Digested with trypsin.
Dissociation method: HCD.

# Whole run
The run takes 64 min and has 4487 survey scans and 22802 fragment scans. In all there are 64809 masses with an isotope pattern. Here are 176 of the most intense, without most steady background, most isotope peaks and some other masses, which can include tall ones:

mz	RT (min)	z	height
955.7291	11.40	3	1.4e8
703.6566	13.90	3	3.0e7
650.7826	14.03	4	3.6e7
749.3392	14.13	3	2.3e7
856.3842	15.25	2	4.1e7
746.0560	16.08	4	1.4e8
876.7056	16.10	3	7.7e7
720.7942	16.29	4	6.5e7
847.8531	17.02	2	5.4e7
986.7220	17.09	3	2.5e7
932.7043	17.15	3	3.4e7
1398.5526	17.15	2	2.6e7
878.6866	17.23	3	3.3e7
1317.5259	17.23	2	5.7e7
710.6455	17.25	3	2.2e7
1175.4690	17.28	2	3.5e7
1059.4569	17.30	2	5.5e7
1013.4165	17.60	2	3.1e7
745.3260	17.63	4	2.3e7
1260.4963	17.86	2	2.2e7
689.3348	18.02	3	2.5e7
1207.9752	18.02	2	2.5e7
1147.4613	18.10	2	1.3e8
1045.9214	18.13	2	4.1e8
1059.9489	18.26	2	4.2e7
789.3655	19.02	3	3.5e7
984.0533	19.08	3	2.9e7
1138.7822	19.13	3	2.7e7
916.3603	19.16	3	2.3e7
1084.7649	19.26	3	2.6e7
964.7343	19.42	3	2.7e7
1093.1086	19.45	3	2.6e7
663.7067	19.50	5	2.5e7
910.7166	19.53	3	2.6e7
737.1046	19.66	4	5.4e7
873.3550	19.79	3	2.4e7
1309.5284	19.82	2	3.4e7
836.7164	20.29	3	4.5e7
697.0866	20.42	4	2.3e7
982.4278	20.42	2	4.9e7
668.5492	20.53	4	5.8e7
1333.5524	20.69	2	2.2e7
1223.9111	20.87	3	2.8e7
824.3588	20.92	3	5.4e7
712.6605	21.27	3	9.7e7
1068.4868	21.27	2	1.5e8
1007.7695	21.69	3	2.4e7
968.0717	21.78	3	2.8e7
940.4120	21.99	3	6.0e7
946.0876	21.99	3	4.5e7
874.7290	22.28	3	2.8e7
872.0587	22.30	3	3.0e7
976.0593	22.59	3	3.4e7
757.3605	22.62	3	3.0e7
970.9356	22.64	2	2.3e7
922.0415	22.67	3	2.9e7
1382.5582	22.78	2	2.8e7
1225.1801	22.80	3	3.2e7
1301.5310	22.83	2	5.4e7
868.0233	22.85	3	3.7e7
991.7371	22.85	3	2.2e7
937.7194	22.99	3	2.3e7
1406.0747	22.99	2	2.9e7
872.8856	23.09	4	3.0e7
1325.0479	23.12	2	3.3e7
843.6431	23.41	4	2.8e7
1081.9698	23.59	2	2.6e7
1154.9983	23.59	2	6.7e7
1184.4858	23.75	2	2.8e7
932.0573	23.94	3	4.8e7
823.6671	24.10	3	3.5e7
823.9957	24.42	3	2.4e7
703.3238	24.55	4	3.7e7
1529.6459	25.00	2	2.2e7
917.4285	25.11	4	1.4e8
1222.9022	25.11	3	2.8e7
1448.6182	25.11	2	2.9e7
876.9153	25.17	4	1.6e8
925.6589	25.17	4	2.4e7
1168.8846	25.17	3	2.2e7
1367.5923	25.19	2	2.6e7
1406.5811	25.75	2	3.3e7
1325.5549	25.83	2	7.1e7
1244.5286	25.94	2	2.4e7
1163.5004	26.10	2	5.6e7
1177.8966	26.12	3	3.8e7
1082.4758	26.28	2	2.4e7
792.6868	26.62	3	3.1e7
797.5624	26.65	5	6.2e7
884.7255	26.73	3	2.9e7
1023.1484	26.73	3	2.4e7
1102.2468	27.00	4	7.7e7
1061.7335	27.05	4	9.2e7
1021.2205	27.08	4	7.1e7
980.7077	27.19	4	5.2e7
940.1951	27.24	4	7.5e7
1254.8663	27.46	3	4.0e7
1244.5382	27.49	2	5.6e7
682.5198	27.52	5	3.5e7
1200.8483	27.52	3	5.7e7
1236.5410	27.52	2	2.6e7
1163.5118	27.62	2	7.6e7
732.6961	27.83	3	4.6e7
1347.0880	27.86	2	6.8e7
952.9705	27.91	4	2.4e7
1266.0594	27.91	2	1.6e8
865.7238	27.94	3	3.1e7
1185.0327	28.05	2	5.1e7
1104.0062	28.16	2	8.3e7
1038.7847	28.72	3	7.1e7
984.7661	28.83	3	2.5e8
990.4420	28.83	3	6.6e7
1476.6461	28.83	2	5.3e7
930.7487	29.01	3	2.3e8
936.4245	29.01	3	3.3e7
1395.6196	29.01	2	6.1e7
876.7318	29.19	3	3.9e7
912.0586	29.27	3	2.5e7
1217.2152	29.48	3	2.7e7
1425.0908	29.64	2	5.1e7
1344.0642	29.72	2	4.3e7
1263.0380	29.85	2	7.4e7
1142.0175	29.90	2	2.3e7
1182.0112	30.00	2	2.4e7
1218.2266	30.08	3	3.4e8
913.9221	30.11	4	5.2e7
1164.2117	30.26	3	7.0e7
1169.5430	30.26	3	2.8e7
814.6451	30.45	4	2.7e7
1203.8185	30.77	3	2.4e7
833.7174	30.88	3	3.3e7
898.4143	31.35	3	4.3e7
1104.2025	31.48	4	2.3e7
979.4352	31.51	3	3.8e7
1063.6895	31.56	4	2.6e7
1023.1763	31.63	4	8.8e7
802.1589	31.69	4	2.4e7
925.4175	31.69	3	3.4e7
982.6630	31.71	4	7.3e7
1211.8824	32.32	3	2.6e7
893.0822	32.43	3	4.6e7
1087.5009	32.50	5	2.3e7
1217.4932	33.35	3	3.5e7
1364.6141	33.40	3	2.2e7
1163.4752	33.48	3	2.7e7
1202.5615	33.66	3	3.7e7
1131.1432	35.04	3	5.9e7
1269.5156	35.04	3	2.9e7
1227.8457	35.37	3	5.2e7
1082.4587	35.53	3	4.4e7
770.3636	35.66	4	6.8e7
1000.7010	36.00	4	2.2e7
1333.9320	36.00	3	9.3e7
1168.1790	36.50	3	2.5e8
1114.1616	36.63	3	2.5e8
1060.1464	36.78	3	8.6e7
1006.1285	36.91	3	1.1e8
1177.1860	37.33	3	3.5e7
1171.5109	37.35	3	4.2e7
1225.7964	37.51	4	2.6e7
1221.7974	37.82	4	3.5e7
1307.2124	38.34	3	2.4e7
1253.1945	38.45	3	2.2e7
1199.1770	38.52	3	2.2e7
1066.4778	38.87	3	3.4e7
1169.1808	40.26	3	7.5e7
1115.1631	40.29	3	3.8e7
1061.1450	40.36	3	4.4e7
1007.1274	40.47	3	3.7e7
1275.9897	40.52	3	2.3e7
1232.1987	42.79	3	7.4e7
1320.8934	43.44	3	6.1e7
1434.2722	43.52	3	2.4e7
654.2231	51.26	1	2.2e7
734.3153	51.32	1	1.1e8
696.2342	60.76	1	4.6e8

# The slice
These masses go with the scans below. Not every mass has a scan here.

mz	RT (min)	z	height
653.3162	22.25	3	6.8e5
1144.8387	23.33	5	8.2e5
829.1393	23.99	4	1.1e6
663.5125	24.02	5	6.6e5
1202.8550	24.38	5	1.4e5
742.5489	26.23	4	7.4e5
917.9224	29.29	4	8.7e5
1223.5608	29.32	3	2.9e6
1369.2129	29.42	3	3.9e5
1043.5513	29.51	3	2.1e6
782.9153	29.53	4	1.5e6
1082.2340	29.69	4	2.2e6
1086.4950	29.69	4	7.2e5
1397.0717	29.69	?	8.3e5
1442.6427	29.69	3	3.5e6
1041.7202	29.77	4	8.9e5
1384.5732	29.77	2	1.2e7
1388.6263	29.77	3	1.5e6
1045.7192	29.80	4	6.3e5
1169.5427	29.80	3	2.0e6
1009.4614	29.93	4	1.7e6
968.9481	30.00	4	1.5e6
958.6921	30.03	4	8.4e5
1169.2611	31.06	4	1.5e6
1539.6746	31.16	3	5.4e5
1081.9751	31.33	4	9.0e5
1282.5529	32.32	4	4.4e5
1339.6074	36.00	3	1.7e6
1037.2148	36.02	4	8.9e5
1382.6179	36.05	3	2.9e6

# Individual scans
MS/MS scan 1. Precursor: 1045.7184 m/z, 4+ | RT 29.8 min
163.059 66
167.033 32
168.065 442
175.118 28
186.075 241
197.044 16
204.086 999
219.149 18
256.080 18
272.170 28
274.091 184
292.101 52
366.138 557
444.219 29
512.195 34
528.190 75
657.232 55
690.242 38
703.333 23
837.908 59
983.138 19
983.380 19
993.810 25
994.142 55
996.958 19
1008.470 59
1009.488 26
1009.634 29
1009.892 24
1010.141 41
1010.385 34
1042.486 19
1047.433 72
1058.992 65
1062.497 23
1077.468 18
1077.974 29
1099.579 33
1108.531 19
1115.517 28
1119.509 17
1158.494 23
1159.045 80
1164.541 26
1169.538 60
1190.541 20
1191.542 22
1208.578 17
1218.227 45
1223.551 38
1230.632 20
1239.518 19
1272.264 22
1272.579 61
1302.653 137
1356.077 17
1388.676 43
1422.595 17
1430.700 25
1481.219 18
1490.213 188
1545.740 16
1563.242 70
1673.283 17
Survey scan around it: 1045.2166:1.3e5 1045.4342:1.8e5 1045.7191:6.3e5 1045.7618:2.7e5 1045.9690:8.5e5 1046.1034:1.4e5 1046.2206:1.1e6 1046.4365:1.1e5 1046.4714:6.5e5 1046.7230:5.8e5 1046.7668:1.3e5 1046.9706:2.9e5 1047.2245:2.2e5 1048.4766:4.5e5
Proposed sequence: FVNVTVTPEDQC[Carbamidomethyl]RPNNVC[Carbamidomethyl]TGVLTR plus an N-glycan near 1404 Da; its composition is open - 90%
Peak annotations:
168.065: oxonium HexNAc-2H2O
175.118: y1
186.075: oxonium HexNAc-H2O
204.086: oxonium HexNAc
219.149: a2
366.138: oxonium HexHexNAc
512.195: oxonium HexHexNAcFuc
528.190: oxonium Hex2HexNAc
837.908: y14(2+)
993.810: Y1(3+)
994.142: Y1(3+) 13C
1008.470: y17(2+)
1042.486: Y1+Fuc(3+)
1058.992: y18(2+)
1108.531: y19(2+)
1115.517: Y3(3+)
1159.045: y20(2+)
1169.538: Y4(3+)
1208.578: y21(2+)
1223.551: Y5(3+)
1230.632: y11
1388.676: Y0(2+)
1490.213: Y1(2+)
1563.242: Y1+Fuc(2+)

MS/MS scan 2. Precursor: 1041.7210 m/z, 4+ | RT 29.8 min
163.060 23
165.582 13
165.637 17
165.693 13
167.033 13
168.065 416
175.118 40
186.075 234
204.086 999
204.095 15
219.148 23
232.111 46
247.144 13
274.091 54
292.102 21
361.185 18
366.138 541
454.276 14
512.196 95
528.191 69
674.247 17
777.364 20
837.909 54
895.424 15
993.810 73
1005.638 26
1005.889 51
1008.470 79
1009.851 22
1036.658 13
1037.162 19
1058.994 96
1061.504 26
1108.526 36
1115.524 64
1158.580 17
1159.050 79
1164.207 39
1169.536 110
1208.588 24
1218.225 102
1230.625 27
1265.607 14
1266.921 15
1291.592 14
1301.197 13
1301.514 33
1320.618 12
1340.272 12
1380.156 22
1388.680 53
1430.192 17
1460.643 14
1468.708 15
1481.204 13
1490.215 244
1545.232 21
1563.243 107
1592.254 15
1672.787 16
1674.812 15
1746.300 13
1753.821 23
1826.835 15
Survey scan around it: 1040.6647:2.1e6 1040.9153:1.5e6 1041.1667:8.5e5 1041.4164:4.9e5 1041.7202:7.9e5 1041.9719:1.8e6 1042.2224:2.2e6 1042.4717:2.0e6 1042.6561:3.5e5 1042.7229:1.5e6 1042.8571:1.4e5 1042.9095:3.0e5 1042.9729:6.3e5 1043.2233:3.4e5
Proposed sequence: FVNVTVTPEDQC[Carbamidomethyl]RPNNVC[Carbamidomethyl]TGVLTR with an N-glycan of about 1388 Da, composition not settled - 90%
Peak annotations:
168.065: oxonium HexNAc-2H2O
175.118: y1
186.075: oxonium HexNAc-H2O
204.086: oxonium HexNAc
219.148: a2
247.144: b2
361.185: b3
366.138: oxonium HexHexNAc
512.196: oxonium HexHexNAcFuc
528.191: oxonium Hex2HexNAc
837.909: y14(2+)
895.424: y15(2+)
993.810: Y1(3+)
1008.470: y17(2+)
1058.994: y18(2+)
1061.504: Y2(3+)
1108.526: y19(2+)
1115.524: Y3(3+)
1159.050: y20(2+)
1169.536: Y4(3+)
1208.588: y21(2+)
1265.607: y22(2+)
1388.680: Y0(2+)
1490.215: Y1(2+)
1563.243: Y1+Fuc(2+)
1672.787: Y3(2+)
1674.812: y14
1753.821: Y4(2+)

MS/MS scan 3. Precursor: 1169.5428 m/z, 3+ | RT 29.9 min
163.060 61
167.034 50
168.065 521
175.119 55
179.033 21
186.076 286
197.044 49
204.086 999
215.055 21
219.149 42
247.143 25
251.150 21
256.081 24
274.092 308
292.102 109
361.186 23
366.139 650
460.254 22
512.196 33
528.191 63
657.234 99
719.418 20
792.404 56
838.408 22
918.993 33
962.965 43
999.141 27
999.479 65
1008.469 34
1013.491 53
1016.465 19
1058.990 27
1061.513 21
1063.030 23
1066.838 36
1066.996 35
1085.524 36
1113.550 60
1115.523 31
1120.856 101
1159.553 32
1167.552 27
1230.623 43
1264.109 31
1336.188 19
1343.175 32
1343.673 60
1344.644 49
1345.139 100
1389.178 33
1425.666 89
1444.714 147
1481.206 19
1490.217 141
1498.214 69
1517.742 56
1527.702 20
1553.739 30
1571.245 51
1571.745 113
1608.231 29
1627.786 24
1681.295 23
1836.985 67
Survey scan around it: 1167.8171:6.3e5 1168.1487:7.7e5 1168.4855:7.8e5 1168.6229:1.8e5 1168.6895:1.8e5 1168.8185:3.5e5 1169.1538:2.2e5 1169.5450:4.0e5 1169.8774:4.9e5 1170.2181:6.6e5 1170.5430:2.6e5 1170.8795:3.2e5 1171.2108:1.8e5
Proposed sequence: FVNVTVTPEDQC[Carbamidomethyl]RPNNVC[Carbamidomethyl]TGVLTR plus an N-glycan near 730 Da; its composition is open - 90%
Peak annotations:
168.065: oxonium HexNAc-2H2O
175.119: y1
186.076: oxonium HexNAc-H2O
204.086: oxonium HexNAc
219.149: a2
247.143: b2
361.186: b3
366.139: oxonium HexHexNAc
460.254: b4
528.191: oxonium Hex2HexNAc
1008.469: y17(2+)
1058.990: y18(2+)
1061.513: Y2(3+)
1115.523: Y3(3+)
1490.217: Y1(2+)

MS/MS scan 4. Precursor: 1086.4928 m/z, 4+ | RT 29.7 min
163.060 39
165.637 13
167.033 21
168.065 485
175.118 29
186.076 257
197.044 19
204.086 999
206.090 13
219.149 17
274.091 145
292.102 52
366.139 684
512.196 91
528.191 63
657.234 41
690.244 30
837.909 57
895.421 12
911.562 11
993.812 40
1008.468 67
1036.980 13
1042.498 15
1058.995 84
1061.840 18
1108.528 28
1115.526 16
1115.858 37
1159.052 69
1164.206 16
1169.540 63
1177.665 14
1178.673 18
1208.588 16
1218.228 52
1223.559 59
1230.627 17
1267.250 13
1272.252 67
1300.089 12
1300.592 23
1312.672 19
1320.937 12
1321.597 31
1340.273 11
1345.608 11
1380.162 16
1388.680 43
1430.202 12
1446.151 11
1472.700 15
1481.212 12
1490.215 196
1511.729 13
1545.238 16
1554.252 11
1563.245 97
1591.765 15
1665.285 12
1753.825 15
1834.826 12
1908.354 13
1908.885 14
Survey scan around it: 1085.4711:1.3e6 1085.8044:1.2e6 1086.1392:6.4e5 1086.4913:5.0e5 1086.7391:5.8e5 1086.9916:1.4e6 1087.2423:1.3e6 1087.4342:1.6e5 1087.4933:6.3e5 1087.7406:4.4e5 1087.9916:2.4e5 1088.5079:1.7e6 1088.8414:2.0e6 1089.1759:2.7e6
Proposed sequence: FVNVTVTPEDQC[Carbamidomethyl]RPNNVC[Carbamidomethyl]TGVLTR, glycosylated (about 1566 Da of glycan, composition uncertain), taking the precursor as the M+1 isotope peak - 90%
Peak annotations:
168.065: oxonium HexNAc-2H2O
175.118: y1
186.076: oxonium HexNAc-H2O
204.086: oxonium HexNAc
219.149: a2
366.139: oxonium HexHexNAc
512.196: oxonium HexHexNAcFuc
528.191: oxonium Hex2HexNAc
837.909: y14(2+)
895.421: y15(2+)
993.812: Y1(3+)
1008.468: y17(2+)
1042.498: Y1+Fuc(3+)
1058.995: y18(2+)
1108.528: y19(2+)
1115.526: Y3(3+)
1115.858: Y3(3+) 13C
1159.052: y20(2+)
1169.540: Y4(3+)
1208.588: y21(2+)
1223.559: Y5(3+)
1230.627: y11
1388.680: Y0(2+)
1490.215: Y1(2+)
1563.245: Y1+Fuc(2+)
1591.765: Y2(2+)
1834.826: Y5(2+)

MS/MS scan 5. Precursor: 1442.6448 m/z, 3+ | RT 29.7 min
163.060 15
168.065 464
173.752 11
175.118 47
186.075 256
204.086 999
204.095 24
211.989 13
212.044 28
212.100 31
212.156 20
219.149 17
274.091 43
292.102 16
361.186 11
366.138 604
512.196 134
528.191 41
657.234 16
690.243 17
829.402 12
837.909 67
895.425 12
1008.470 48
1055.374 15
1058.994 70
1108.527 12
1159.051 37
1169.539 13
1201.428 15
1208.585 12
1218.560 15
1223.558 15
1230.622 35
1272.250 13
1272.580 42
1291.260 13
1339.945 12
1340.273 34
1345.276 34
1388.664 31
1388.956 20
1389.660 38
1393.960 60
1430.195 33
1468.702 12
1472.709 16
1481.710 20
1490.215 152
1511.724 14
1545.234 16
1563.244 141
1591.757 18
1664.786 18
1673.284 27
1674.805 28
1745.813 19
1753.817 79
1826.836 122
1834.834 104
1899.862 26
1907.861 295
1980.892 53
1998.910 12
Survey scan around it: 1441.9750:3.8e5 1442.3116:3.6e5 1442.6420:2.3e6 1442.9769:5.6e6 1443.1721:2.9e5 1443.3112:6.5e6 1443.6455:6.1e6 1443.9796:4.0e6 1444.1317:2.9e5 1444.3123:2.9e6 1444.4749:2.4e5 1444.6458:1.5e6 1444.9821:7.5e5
Proposed sequence: FVNVTVTPEDQC[Carbamidomethyl]RPNNVC[Carbamidomethyl]TGVLTR, glycosylated (about 1550 Da of glycan, composition uncertain) - 90%
Peak annotations:
168.065: oxonium HexNAc-2H2O
175.118: y1
186.075: oxonium HexNAc-H2O
204.086: oxonium HexNAc
212.100: int PN
219.149: a2
361.186: b3
366.138: oxonium HexHexNAc
512.196: oxonium HexHexNAcFuc
528.191: oxonium Hex2HexNAc
829.402: y14-NH3(2+)
837.909: y14(2+)
895.425: y15(2+)
1008.470: y17(2+)
1058.994: y18(2+)
1108.527: y19(2+)
1159.051: y20(2+)
1169.539: Y4(3+)
1208.585: y21(2+)
1223.558: Y5(3+)
1388.664: Y0(2+)
1490.215: Y1(2+)
1563.244: Y1+Fuc(2+)
1591.757: Y2(2+)
1664.786: Y2+Fuc(2+)
1674.805: y14
1753.817: Y4(2+)
1834.834: Y5(2+)
1998.910: y17-NH3

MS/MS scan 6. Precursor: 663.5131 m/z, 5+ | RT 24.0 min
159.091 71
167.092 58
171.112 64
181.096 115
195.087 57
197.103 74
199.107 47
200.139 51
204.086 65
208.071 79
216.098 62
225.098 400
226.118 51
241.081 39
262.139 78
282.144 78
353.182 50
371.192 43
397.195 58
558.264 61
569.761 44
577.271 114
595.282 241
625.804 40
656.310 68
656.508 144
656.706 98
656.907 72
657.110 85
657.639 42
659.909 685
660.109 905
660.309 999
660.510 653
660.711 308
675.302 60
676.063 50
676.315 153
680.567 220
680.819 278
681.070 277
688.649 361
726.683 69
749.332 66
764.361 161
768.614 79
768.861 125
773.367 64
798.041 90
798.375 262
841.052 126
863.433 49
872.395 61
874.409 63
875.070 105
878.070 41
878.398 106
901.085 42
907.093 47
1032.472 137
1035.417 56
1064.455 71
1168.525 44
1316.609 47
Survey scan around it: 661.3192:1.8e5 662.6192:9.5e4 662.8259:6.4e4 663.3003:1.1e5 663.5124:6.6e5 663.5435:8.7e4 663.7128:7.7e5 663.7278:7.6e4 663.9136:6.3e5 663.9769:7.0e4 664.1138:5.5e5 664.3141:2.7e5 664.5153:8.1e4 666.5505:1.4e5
Proposed sequence: SHPTTAPTETNIPQRPTPEGHWETQEEDK - 90%
Peak annotations:
159.091: imm. W
167.092: int GH-CO
171.112: int PT-CO
181.096: int PT-H2O
195.087: int GH
197.103: a2
199.107: int PT
216.098: int TN
225.098: b2
226.118: int PQ
262.139: y2
371.192: int PTTA
397.195: b8(2+)
577.271: b6-H2O
595.282: b6
625.804: b12(2+)
659.909: parent-H2O(5+)
660.109: parent-NH3(5+)
660.309: parent-NH3(5+) 13C
660.510: parent-NH3(5+) 13C2
660.711: parent-NH3(5+) 13C3
688.649: y17(3+)
749.332: y6
764.361: y19(3+)
798.041: y20(3+)
841.052: y21(3+)
907.093: y23(3+)
1032.472: y17(2+)
1064.455: y8

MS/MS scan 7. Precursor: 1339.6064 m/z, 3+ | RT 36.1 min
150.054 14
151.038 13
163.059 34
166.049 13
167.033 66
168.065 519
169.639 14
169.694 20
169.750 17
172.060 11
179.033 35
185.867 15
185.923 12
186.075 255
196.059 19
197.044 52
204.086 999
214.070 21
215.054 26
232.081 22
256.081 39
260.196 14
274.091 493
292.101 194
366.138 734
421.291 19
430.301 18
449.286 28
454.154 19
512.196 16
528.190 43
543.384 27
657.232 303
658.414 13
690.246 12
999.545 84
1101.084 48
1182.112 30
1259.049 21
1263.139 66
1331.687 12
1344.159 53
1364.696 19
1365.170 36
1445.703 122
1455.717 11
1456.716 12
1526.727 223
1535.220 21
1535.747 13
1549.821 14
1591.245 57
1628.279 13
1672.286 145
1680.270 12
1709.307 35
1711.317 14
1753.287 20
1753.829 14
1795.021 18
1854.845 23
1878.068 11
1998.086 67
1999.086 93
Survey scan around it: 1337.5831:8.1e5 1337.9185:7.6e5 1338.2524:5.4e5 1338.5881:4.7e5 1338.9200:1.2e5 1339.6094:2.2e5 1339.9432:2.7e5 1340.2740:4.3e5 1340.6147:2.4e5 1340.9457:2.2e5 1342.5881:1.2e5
Proposed sequence: VVLHPN[Glycan:HexNAc4Hex6Fuc1NeuAc1]YSQVDIGLIK - 90%
Peak annotations:
168.065: oxonium HexNAc-2H2O
186.075: oxonium HexNAc-H2O
204.086: oxonium HexNAc
260.196: y2
274.091: oxonium NeuAc-H2O
292.101: oxonium NeuAc
366.138: oxonium HexHexNAc
421.291: a4
430.301: y4
449.286: b4
512.196: oxonium HexHexNAcFuc
528.190: oxonium Hex2HexNAc
543.384: y5
657.232: oxonium HexHexNAcNeuAc
658.414: y6
999.545: Y1(2+)
1101.084: Y2(2+)
1182.112: Y3(2+)
1263.139: Y4(2+)
1344.159: Y5(2+)
1795.021: Y0
1998.086: Y1
1999.086: Y1 13C

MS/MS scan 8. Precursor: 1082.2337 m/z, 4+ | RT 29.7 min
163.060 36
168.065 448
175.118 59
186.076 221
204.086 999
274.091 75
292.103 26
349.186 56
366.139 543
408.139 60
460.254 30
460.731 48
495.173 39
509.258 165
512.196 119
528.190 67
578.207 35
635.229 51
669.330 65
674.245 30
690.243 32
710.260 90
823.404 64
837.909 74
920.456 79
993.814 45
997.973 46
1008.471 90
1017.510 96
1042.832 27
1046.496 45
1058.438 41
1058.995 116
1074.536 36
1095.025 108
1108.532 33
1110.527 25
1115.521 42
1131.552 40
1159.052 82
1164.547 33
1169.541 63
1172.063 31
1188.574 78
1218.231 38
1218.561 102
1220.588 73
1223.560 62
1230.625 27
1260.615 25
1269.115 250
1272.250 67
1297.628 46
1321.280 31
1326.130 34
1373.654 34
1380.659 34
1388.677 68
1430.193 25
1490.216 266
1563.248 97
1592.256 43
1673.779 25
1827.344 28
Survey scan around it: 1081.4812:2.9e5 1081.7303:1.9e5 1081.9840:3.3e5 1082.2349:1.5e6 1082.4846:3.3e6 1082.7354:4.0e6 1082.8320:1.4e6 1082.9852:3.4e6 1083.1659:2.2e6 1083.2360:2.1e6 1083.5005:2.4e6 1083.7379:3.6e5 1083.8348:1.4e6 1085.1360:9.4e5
Proposed sequence: FVNVTVTPEDQC[Carbamidomethyl]RPNNVC[Carbamidomethyl]TGVLTR carrying about 1550 Da of N-glycan of unsettled composition - 90%
Peak annotations:
168.065: oxonium HexNAc-2H2O
175.118: y1
186.076: oxonium HexNAc-H2O
204.086: oxonium HexNAc
366.139: oxonium HexHexNAc
460.254: b4
512.196: oxonium HexHexNAcFuc
528.190: oxonium Hex2HexNAc
837.909: y14(2+)
993.814: Y1(3+)
1008.471: y17(2+)
1058.995: y18(2+)
1108.532: y19(2+)
1115.521: Y3(3+)
1159.052: y20(2+)
1169.541: Y4(3+)
1223.560: Y5(3+)
1230.625: y11
1388.677: Y0(2+)
1490.216: Y1(2+)
1563.248: Y1+Fuc(2+)

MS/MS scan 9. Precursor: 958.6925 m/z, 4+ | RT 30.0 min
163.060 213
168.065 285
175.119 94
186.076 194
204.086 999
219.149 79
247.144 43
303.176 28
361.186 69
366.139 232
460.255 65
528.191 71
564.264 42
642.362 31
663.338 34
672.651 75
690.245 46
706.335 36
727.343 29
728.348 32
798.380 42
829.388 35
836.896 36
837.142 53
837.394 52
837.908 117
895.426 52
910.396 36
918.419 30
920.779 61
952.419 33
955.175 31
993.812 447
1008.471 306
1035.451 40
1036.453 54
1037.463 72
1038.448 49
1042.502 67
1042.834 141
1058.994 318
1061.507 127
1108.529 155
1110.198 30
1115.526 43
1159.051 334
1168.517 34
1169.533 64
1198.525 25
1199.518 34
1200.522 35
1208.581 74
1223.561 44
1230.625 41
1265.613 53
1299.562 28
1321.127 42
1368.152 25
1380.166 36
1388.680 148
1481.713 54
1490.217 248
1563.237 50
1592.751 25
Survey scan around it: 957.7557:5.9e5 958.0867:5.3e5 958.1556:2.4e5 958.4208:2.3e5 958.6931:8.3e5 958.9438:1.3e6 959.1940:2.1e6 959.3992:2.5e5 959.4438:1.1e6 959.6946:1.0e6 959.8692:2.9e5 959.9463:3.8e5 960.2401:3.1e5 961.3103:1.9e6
Proposed sequence: FVNVTVTPEDQC[Carbamidomethyl]RPNNVC[Carbamidomethyl]TGVLTR plus an N-glycan near 1054 Da; its composition is open, taking the precursor as the M+1 isotope peak - 90%
Peak annotations:
168.065: oxonium HexNAc-2H2O
175.119: y1
186.076: oxonium HexNAc-H2O
204.086: oxonium HexNAc
219.149: a2
247.144: b2
361.186: b3
366.139: oxonium HexHexNAc
460.255: b4
528.191: oxonium Hex2HexNAc
642.362: b6-H2O
672.651: y17(3+)
706.335: y18(3+)
836.896: Y3(4+)
837.142: Y3(4+) 13C
837.394: Y3(4+) 13C2
837.908: y14(2+)
895.426: y15(2+)
993.812: Y1(3+)
1008.471: y17(2+)
1058.994: y18(2+)
1061.507: Y2(3+)
1108.529: y19(2+)
1115.526: Y3(3+)
1159.051: y20(2+)
1169.533: Y4(3+)
1208.581: y21(2+)
1223.561: Y5(3+)
1230.625: y11
1265.613: y22(2+)
1388.680: Y0(2+)
1490.217: Y1(2+)

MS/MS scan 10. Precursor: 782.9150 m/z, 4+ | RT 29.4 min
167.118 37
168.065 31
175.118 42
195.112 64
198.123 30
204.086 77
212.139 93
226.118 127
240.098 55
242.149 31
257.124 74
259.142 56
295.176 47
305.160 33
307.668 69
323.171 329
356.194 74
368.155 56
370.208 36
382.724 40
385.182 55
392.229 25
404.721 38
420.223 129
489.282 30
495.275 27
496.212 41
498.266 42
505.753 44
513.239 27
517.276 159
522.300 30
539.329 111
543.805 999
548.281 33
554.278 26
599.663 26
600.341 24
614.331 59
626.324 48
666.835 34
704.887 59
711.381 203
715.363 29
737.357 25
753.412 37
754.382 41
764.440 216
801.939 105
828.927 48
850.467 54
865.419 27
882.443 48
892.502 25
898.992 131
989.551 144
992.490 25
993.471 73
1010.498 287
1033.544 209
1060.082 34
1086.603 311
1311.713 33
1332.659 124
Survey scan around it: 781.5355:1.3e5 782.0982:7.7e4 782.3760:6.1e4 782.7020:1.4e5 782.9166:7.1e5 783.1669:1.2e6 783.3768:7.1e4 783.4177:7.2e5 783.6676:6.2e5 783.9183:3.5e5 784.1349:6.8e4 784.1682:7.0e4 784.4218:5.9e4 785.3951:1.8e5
Proposed sequence: LQQQQQQQPPQPPPPPPQPPQPQPGPLR - 99%
Peak annotations:
167.118: int PP-CO
175.118: y1
195.112: int PP
198.123: int QP-CO
226.118: int QP
242.149: b2
257.124: int QQ
323.171: int QPP
370.208: b3
382.724: y7(2+)
385.182: int QQQ
420.223: int PPQP
495.275: y9(2+)
498.266: b4
513.239: int QQQQ
517.276: int PPQPP
522.300: y5-NH3
539.329: y5
543.805: y10(2+)
548.281: int PQPPQ
614.331: int PPQPPP
626.324: b5
704.887: y13(2+)
737.357: b6-NH3
753.412: y14(2+)
754.382: b6
764.440: y7
801.939: y15(2+)
850.467: y16(2+)
865.419: b7-NH3
882.443: b7
892.502: y8
898.992: y17(2+)
989.551: y9
992.490: b8-H2O
993.471: b8-NH3
1010.498: b8
1060.082: y20(2+)
1086.603: y10
1311.713: y12
1332.659: b11

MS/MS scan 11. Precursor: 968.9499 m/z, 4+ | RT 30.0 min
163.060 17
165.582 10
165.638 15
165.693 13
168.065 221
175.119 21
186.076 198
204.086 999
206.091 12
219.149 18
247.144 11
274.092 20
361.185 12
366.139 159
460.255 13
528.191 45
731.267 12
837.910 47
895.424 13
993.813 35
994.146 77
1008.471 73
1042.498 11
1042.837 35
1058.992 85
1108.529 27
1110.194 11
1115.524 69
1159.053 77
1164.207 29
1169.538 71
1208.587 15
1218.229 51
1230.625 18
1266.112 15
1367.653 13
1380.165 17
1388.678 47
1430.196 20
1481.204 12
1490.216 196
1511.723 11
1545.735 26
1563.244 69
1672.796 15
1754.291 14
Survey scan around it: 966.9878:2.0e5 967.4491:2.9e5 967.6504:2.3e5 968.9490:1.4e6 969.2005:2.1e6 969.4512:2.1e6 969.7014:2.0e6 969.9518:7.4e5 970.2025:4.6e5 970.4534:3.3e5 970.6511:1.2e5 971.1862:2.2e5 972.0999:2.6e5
Proposed sequence: FVNVTVTPEDQC[Carbamidomethyl]RPNNVC[Carbamidomethyl]TGVLTR carrying about 1095 Da of N-glycan of unsettled composition, taking the precursor as the M+1 isotope peak - 90%
Peak annotations:
168.065: oxonium HexNAc-2H2O
175.119: y1
186.076: oxonium HexNAc-H2O
204.086: oxonium HexNAc
219.149: a2
247.144: b2
361.185: b3
366.139: oxonium HexHexNAc
460.255: b4
528.191: oxonium Hex2HexNAc
837.910: y14(2+)
895.424: y15(2+)
993.813: Y1(3+)
994.146: Y1(3+) 13C
1008.471: y17(2+)
1058.992: y18(2+)
1108.529: y19(2+)
1115.524: Y3(3+)
1159.053: y20(2+)
1169.538: Y4(3+)
1208.587: y21(2+)
1388.678: Y0(2+)
1490.216: Y1(2+)
1672.796: Y3(2+)

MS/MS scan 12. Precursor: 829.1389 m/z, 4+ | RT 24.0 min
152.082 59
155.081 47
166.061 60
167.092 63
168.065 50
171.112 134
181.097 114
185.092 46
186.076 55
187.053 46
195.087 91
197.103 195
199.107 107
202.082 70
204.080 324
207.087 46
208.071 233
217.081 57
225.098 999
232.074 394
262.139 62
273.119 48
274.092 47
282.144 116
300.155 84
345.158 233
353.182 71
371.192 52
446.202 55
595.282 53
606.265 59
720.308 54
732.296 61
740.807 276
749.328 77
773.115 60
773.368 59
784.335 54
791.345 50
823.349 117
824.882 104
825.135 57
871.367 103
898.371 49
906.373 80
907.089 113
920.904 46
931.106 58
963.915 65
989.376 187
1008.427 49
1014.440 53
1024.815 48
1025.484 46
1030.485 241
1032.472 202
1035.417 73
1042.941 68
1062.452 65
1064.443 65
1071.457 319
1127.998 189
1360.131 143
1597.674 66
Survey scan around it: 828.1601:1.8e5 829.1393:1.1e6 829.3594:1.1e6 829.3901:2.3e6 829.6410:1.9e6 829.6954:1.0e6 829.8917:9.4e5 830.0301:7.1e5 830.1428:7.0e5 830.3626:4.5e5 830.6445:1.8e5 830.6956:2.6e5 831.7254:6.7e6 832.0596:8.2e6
Same neutral mass as scan 6, at another charge and at about the same time. Recurring here: that scan's b2, b6, y2, y6, y8, y17(2+) and y23(3+).
Proposed sequence: SHPTTAPTETNIPQRPTPEGHWETQEEDK - 60%
Peak annotations:
197.103: a2
207.087: b2-H2O
225.098: b2
262.139: y2
282.144: int PTT-H2O
300.155: int PTT
371.192: int PTTA
595.282: b6
732.296: y6-NH3
749.328: y6
773.115: y27(4+)
773.368: y27(4+) 13C
784.335: y13-H2O(2+)
824.882: parent-NH3(4+)
825.135: parent-NH3(4+) 13C
907.089: y23(3+)
1030.485: y27(3+)
1032.472: y17(2+)
1064.443: y8
1360.131: y23(2+)

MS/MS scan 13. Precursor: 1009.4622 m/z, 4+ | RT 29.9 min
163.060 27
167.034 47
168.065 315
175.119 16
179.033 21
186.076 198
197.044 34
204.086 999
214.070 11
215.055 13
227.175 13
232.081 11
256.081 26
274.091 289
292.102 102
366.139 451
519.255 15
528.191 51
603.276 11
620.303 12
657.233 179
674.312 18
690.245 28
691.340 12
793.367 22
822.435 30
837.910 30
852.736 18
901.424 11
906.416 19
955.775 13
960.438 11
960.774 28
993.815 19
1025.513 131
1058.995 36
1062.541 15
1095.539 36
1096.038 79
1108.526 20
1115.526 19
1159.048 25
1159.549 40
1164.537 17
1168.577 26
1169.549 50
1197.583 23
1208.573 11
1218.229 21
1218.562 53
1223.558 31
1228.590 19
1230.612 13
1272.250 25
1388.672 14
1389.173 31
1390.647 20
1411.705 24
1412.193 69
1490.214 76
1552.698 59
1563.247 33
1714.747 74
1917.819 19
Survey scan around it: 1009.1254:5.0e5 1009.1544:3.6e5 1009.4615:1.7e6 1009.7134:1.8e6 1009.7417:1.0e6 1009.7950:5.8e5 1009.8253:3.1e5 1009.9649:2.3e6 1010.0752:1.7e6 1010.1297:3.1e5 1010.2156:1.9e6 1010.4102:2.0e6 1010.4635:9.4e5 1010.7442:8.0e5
Proposed sequence: FVNVTVTPEDQC[Carbamidomethyl]RPNNVC[Carbamidomethyl]TGVLTR plus an N-glycan near 1257 Da; its composition is open, taking the precursor as the M+1 isotope peak - 90%
Peak annotations:
168.065: oxonium HexNAc-2H2O
175.119: y1
186.076: oxonium HexNAc-H2O
204.086: oxonium HexNAc
366.139: oxonium HexHexNAc
528.191: oxonium Hex2HexNAc
837.910: y14(2+)
993.815: Y1(3+)
1058.995: y18(2+)
1108.526: y19(2+)
1115.526: Y3(3+)
1159.048: y20(2+)
1159.549: y20(2+) 13C
1169.549: Y4(3+)
1208.573: y21(2+)
1223.558: Y5(3+)
1230.612: b11
1388.672: Y0(2+)
1389.173: Y0(2+) 13C
1390.647: b12
1490.214: Y1(2+)

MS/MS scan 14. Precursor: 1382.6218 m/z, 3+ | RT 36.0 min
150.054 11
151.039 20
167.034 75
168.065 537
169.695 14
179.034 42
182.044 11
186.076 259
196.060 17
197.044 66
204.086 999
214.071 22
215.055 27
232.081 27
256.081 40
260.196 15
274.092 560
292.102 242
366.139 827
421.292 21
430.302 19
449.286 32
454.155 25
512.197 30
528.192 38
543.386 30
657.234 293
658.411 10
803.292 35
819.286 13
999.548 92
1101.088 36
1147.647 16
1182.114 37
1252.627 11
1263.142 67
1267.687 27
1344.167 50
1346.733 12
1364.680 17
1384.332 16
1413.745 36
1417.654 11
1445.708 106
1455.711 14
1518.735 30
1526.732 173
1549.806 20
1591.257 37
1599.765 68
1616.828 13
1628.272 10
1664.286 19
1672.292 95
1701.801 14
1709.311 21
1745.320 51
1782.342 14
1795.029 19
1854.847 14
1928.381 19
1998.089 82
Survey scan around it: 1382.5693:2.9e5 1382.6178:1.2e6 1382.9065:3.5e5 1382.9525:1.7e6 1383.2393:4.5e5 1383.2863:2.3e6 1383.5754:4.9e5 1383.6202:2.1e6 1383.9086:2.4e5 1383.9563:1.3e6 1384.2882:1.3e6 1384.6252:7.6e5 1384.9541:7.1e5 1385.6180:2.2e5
Proposed sequence: VVLHPN[Glycan:HexNAc4Hex5Fuc1NeuAc2]YSQVDIGLIK - 90%
Peak annotations:
168.065: oxonium HexNAc-2H2O
186.076: oxonium HexNAc-H2O
204.086: oxonium HexNAc
260.196: y2
274.092: oxonium NeuAc-H2O
292.102: oxonium NeuAc
366.139: oxonium HexHexNAc
421.292: a4
430.302: y4
449.286: b4
512.197: oxonium HexHexNAcFuc
528.192: oxonium Hex2HexNAc
543.386: y5
657.234: oxonium HexHexNAcNeuAc
658.411: y6
999.548: Y1(2+)
1101.088: Y2(2+)
1182.114: Y3(2+)
1252.627: b11
1263.142: Y4(2+)
1344.167: Y5(2+)
1346.733: y12
1998.089: Y1

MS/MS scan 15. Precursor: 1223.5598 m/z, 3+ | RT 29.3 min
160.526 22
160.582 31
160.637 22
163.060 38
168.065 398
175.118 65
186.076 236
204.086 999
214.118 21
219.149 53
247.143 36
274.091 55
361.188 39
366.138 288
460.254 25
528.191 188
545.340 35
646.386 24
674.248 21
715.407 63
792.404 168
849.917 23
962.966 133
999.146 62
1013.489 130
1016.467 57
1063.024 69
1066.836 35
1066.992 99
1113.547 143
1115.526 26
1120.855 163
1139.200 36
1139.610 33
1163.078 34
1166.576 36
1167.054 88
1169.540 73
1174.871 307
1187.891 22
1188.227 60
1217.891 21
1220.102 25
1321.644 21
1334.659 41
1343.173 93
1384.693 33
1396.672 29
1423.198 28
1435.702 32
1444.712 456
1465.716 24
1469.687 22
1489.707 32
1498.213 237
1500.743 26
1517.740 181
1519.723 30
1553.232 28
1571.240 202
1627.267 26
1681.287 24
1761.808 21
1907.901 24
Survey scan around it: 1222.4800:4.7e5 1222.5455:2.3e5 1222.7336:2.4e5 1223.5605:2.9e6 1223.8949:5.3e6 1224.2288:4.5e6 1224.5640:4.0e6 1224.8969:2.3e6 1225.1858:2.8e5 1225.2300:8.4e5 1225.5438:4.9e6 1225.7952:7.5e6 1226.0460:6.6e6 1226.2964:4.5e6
Proposed sequence: FVNVTVTPEDQC[Carbamidomethyl]RPNNVC[Carbamidomethyl]TGVLTR, glycosylated (about 892 Da of glycan, composition uncertain) - 90%
Peak annotations:
168.065: oxonium HexNAc-2H2O
175.118: y1
186.076: oxonium HexNAc-H2O
204.086: oxonium HexNAc
214.118: int VN
219.149: a2
247.143: b2
361.188: b3
366.138: oxonium HexHexNAc
460.254: b4
528.191: oxonium Hex2HexNAc
545.340: y5
646.386: y6
1115.526: Y3(3+)
1169.540: Y4(3+)

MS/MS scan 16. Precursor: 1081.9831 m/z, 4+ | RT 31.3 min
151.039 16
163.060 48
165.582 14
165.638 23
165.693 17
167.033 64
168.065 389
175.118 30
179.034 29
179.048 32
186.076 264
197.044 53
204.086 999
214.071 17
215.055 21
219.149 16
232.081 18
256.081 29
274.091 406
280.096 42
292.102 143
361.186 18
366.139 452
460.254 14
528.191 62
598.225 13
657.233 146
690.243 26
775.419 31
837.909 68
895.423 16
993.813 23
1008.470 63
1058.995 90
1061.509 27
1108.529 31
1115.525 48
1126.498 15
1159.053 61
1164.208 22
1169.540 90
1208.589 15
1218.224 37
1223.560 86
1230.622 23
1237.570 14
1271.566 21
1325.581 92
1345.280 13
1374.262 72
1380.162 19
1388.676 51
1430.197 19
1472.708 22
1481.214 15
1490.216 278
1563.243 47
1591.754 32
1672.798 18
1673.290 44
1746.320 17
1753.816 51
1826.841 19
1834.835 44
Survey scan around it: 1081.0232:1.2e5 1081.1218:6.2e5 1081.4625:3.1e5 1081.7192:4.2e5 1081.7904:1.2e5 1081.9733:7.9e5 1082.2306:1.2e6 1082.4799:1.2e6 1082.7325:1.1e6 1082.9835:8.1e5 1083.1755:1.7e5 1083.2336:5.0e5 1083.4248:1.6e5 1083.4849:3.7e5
Proposed sequence: FVNVTVTPEDQC[Carbamidomethyl]RPNNVC[Carbamidomethyl]TGVLTR, glycosylated (about 1549 Da of glycan, composition uncertain) - 90%
Peak annotations:
168.065: oxonium HexNAc-2H2O
175.118: y1
186.076: oxonium HexNAc-H2O
204.086: oxonium HexNAc
219.149: a2
274.091: oxonium NeuAc-H2O
292.102: oxonium NeuAc
361.186: b3
366.139: oxonium HexHexNAc
460.254: b4
528.191: oxonium Hex2HexNAc
657.233: oxonium HexHexNAcNeuAc
837.909: y14(2+)
895.423: y15(2+)
993.813: Y1(3+)
1008.470: y17(2+)
1058.995: y18(2+)
1061.509: Y2(3+)
1108.529: y19(2+)
1115.525: Y3(3+)
1159.053: y20(2+)
1169.540: Y4(3+)
1208.589: y21(2+)
1223.560: Y5(3+)
1388.676: Y0(2+)
1490.216: Y1(2+)
1591.754: Y2(2+)
1753.816: Y4(2+)
1834.835: Y5(2+)

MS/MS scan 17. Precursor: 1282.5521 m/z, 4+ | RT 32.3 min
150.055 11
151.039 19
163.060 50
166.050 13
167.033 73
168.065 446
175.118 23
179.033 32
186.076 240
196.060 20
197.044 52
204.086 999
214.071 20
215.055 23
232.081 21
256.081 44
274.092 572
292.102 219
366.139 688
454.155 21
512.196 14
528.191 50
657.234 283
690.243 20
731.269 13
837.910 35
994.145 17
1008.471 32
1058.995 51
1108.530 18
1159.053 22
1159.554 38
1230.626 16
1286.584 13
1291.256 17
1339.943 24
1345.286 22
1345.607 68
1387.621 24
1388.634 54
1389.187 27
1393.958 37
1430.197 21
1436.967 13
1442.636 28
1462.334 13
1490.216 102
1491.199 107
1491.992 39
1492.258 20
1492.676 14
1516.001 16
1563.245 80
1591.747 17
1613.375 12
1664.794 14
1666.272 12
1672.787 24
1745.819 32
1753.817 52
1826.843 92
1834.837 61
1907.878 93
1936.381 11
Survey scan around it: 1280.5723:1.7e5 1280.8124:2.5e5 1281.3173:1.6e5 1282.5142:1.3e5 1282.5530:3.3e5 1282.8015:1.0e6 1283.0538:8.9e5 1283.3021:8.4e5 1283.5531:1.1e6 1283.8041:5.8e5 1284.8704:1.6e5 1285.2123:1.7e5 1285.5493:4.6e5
Proposed sequence: FVNVTVTPEDQC[Carbamidomethyl]RPNNVC[Carbamidomethyl]TGVLTR plus an N-glycan of composition HexNAc4Hex5Fuc1NeuAc2 (+2350.830 Da), site not determined - 90%
Peak annotations:
168.065: oxonium HexNAc-2H2O
175.118: y1
186.076: oxonium HexNAc-H2O
204.086: oxonium HexNAc
274.092: oxonium NeuAc-H2O
292.102: oxonium NeuAc
366.139: oxonium HexHexNAc
512.196: oxonium HexHexNAcFuc
528.191: oxonium Hex2HexNAc
657.234: oxonium HexHexNAcNeuAc
837.910: y14(2+)
1008.471: y17(2+)
1058.995: y18(2+)
1108.530: y19(2+)
1159.053: y20(2+)
1159.554: y20(2+) 13C
1230.626: y11
1490.216: Y1(2+)
1563.245: Y1+Fuc(2+)
1591.747: Y2(2+)
1664.794: Y2+Fuc(2+)
1672.787: Y3(2+)
1753.817: Y4(2+)
1834.837: Y5(2+)

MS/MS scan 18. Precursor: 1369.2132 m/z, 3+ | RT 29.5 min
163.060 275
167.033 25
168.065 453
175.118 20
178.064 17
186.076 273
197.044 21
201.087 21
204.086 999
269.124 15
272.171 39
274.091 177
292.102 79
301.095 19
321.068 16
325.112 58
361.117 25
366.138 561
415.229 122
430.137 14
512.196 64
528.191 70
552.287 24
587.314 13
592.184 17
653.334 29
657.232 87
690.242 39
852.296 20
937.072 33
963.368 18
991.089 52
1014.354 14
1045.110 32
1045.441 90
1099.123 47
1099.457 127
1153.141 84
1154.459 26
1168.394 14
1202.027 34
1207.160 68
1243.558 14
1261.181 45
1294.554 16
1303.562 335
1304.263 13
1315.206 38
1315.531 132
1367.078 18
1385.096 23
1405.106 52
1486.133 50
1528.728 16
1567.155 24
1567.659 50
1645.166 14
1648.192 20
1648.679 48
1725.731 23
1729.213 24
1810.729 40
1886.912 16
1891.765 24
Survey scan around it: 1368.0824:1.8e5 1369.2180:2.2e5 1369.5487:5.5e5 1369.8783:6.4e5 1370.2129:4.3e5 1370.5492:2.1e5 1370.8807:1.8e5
Proposed sequence: AEC[Carbamidomethyl]C[Carbamidomethyl]ASGNIDTAWSNLTHPGNK carrying about 1703 Da of N-glycan of unsettled composition - 90%
Peak annotations:
168.065: oxonium HexNAc-2H2O
186.076: oxonium HexNAc-H2O
201.087: b2
204.086: oxonium HexNAc
269.124: int PGN
321.068: int C[Carbamidomethyl]C[Carbamidomethyl]
361.117: b3
366.138: oxonium HexHexNAc
415.229: y4
528.191: oxonium Hex2HexNAc
552.287: y5
592.184: b5
653.334: y6
937.072: Y2(3+)
963.368: b9
991.089: Y3(3+)
1045.110: Y4(3+)
1045.441: Y4(3+) 13C
1099.123: Y5(3+)
1099.457: Y5(3+) 13C
1202.027: Y0(2+)
1303.562: Y1(2+)
1405.106: Y2(2+)
1486.133: Y3(2+)
1567.155: Y4(2+)
1567.659: Y4(2+) 13C
1648.192: Y5(2+)

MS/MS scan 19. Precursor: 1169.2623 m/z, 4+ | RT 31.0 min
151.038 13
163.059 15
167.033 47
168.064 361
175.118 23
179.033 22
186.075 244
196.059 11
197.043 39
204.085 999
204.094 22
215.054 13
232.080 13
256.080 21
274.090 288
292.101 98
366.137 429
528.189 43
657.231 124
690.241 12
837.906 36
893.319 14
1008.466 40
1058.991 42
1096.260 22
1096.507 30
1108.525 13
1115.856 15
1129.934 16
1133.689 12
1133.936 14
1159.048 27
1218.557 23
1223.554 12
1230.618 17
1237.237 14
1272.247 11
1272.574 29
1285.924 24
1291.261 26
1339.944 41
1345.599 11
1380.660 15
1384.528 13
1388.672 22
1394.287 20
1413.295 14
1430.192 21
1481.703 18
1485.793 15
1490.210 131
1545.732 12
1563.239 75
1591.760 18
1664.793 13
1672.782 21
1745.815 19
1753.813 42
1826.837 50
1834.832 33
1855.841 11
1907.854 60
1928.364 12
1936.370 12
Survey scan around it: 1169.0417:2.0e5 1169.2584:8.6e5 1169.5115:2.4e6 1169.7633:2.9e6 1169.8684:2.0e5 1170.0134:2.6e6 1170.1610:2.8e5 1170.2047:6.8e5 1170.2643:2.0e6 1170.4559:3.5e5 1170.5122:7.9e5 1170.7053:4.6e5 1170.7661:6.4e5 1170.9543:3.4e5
Proposed sequence: FVNVTVTPEDQC[Carbamidomethyl]RPNNVC[Carbamidomethyl]TGVLTR with an N-glycan of composition HexNAc4Hex4Fuc1NeuAc1 (+1897.682 Da); the site is not settled - 90%
Peak annotations:
168.064: oxonium HexNAc-2H2O
175.118: y1
186.075: oxonium HexNAc-H2O
204.085: oxonium HexNAc
274.090: oxonium NeuAc-H2O
292.101: oxonium NeuAc
366.137: oxonium HexHexNAc
528.189: oxonium Hex2HexNAc
657.231: oxonium HexHexNAcNeuAc
837.906: y14(2+)
1008.466: y17(2+)
1058.991: y18(2+)
1108.525: y19(2+)
1159.048: y20(2+)
1223.554: Y5(3+)
1388.672: Y0(2+)
1490.210: Y1(2+)
1563.239: Y1+Fuc(2+)
1591.760: Y2(2+)
1672.782: Y3(2+)
1753.813: Y4(2+)
1834.832: Y5(2+)

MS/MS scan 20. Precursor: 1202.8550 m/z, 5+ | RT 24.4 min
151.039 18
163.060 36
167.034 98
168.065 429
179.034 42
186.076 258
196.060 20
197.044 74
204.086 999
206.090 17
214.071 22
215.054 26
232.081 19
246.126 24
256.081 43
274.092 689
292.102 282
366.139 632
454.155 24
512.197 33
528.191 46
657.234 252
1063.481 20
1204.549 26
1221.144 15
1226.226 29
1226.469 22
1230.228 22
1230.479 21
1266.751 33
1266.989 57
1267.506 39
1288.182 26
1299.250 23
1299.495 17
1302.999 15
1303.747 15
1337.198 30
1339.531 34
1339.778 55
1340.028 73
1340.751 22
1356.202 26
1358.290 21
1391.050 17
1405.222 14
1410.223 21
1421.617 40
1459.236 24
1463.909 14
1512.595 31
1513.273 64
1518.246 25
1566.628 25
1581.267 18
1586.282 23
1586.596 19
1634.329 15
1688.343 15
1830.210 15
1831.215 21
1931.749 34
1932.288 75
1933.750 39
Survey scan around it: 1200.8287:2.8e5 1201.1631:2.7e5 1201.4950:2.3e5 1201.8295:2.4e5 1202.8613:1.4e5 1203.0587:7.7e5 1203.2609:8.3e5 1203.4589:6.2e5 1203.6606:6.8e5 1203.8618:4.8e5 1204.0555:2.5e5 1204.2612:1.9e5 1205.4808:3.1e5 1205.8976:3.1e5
Proposed sequence: unknown

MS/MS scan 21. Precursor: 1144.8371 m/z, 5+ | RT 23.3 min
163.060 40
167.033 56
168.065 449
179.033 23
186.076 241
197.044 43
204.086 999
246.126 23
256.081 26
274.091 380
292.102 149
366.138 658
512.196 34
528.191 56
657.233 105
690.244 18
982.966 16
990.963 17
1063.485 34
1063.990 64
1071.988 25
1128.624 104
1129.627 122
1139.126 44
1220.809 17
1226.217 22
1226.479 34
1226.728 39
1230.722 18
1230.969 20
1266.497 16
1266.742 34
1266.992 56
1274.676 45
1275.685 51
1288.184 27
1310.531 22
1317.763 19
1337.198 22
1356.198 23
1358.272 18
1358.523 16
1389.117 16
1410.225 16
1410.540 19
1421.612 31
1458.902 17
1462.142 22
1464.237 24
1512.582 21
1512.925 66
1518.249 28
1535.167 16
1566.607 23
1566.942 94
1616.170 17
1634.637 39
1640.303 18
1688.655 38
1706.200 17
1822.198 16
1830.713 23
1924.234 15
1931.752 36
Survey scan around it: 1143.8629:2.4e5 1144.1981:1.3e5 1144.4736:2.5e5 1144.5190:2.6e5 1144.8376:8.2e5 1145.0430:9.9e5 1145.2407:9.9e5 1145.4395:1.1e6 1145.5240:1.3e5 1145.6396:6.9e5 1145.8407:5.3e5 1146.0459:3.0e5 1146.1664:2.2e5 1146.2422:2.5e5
Proposed sequence: no confident match

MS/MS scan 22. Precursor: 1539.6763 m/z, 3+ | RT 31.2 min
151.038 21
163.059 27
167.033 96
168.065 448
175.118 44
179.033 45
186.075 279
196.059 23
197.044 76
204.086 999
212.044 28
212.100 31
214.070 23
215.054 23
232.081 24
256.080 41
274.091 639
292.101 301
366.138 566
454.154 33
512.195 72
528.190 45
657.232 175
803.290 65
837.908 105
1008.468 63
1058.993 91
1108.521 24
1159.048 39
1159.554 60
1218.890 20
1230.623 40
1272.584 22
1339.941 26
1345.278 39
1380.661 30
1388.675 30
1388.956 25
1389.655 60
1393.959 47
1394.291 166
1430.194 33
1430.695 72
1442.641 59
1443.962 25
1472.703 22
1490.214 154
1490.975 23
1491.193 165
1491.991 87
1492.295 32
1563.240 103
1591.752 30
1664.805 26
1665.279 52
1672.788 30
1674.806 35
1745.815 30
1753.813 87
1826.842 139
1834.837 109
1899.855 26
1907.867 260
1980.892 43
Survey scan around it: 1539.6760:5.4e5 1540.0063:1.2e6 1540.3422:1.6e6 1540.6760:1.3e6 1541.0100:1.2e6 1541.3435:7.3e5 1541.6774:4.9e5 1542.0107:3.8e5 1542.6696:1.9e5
Proposed sequence: FVNVTVTPEDQC[Carbamidomethyl]RPNNVC[Carbamidomethyl]TGVLTR plus an N-glycan near 1841 Da; its composition is open - 90%
Peak annotations:
168.065: oxonium HexNAc-2H2O
175.118: y1
186.075: oxonium HexNAc-H2O
204.086: oxonium HexNAc
212.100: int PN
274.091: oxonium NeuAc-H2O
292.101: oxonium NeuAc
366.138: oxonium HexHexNAc
512.195: oxonium HexHexNAcFuc
528.190: oxonium Hex2HexNAc
657.232: oxonium HexHexNAcNeuAc
837.908: y14(2+)
1008.468: y17(2+)
1058.993: y18(2+)
1108.521: y19(2+)
1159.048: y20(2+)
1159.554: y20(2+) 13C
1388.675: Y0(2+)
1490.214: Y1(2+)
1563.240: Y1+Fuc(2+)
1591.752: Y2(2+)
1672.788: Y3(2+)
1674.806: y14
1753.813: Y4(2+)
1834.837: Y5(2+)

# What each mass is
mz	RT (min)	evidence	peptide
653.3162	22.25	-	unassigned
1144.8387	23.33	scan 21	unassigned
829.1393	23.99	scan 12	SHPTTAPTETNIPQRPTPEGHWETQEEDK (uncertain)
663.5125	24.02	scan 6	SHPTTAPTETNIPQRPTPEGHWETQEEDK
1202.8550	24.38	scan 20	unassigned
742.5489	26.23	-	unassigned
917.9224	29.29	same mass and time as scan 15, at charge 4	FVNVTVTPEDQC[Carbamidomethyl]RPNNVC[Carbamidomethyl]TGVLTR, glycosylated (about 892 Da of glycan, composition uncertain)
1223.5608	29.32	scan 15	FVNVTVTPEDQC[Carbamidomethyl]RPNNVC[Carbamidomethyl]TGVLTR, glycosylated (about 892 Da of glycan, composition uncertain)
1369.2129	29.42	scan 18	AEC[Carbamidomethyl]C[Carbamidomethyl]ASGNIDTAWSNLTHPGNK with an N-glycan of about 1703 Da, composition not settled
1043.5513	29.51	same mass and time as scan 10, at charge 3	LQQQQQQQPPQPPPPPPQPPQPQPGPLR
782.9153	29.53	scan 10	LQQQQQQQPPQPPPPPPQPPQPQPGPLR
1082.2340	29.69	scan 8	FVNVTVTPEDQC[Carbamidomethyl]RPNNVC[Carbamidomethyl]TGVLTR plus an N-glycan near 1550 Da; its composition is open
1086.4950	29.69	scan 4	FVNVTVTPEDQC[Carbamidomethyl]RPNNVC[Carbamidomethyl]TGVLTR with an N-glycan of about 1566 Da, composition not settled, taking the precursor as the M+1 isotope peak
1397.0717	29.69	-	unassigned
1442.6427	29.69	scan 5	FVNVTVTPEDQC[Carbamidomethyl]RPNNVC[Carbamidomethyl]TGVLTR with an N-glycan of about 1550 Da, composition not settled
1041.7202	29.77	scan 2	FVNVTVTPEDQC[Carbamidomethyl]RPNNVC[Carbamidomethyl]TGVLTR carrying about 1388 Da of N-glycan of unsettled composition
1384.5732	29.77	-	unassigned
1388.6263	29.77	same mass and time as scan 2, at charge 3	FVNVTVTPEDQC[Carbamidomethyl]RPNNVC[Carbamidomethyl]TGVLTR, glycosylated (about 1388 Da of glycan, composition uncertain)
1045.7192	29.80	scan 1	FVNVTVTPEDQC[Carbamidomethyl]RPNNVC[Carbamidomethyl]TGVLTR plus an N-glycan near 1404 Da; its composition is open
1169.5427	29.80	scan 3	FVNVTVTPEDQC[Carbamidomethyl]RPNNVC[Carbamidomethyl]TGVLTR, glycosylated (about 730 Da of glycan, composition uncertain)
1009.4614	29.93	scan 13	FVNVTVTPEDQC[Carbamidomethyl]RPNNVC[Carbamidomethyl]TGVLTR plus an N-glycan near 1257 Da; its composition is open, taking the precursor as the M+1 isotope peak
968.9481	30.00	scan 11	FVNVTVTPEDQC[Carbamidomethyl]RPNNVC[Carbamidomethyl]TGVLTR, glycosylated (about 1095 Da of glycan, composition uncertain), taking the precursor as the M+1 isotope peak
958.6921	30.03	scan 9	FVNVTVTPEDQC[Carbamidomethyl]RPNNVC[Carbamidomethyl]TGVLTR plus an N-glycan near 1054 Da; its composition is open, taking the precursor as the M+1 isotope peak
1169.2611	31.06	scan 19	FVNVTVTPEDQC[Carbamidomethyl]RPNNVC[Carbamidomethyl]TGVLTR and an N-glycan of composition HexNAc4Hex4Fuc1NeuAc1 (+1897.682 Da), position not fixed by the fragments
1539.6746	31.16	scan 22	FVNVTVTPEDQC[Carbamidomethyl]RPNNVC[Carbamidomethyl]TGVLTR, glycosylated (about 1841 Da of glycan, composition uncertain)
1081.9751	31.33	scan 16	FVNVTVTPEDQC[Carbamidomethyl]RPNNVC[Carbamidomethyl]TGVLTR carrying about 1549 Da of N-glycan of unsettled composition
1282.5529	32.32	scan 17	FVNVTVTPEDQC[Carbamidomethyl]RPNNVC[Carbamidomethyl]TGVLTR with an N-glycan of composition HexNAc4Hex5Fuc1NeuAc2 (+2350.830 Da) (unlocalised)
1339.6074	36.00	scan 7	VVLHPN[Glycan:HexNAc4Hex6Fuc1NeuAc1]YSQVDIGLIK
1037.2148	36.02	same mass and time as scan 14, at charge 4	VVLHPN[Glycan:HexNAc4Hex5Fuc1NeuAc2]YSQVDIGLIK
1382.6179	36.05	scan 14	VVLHPN[Glycan:HexNAc4Hex5Fuc1NeuAc2]YSQVDIGLIK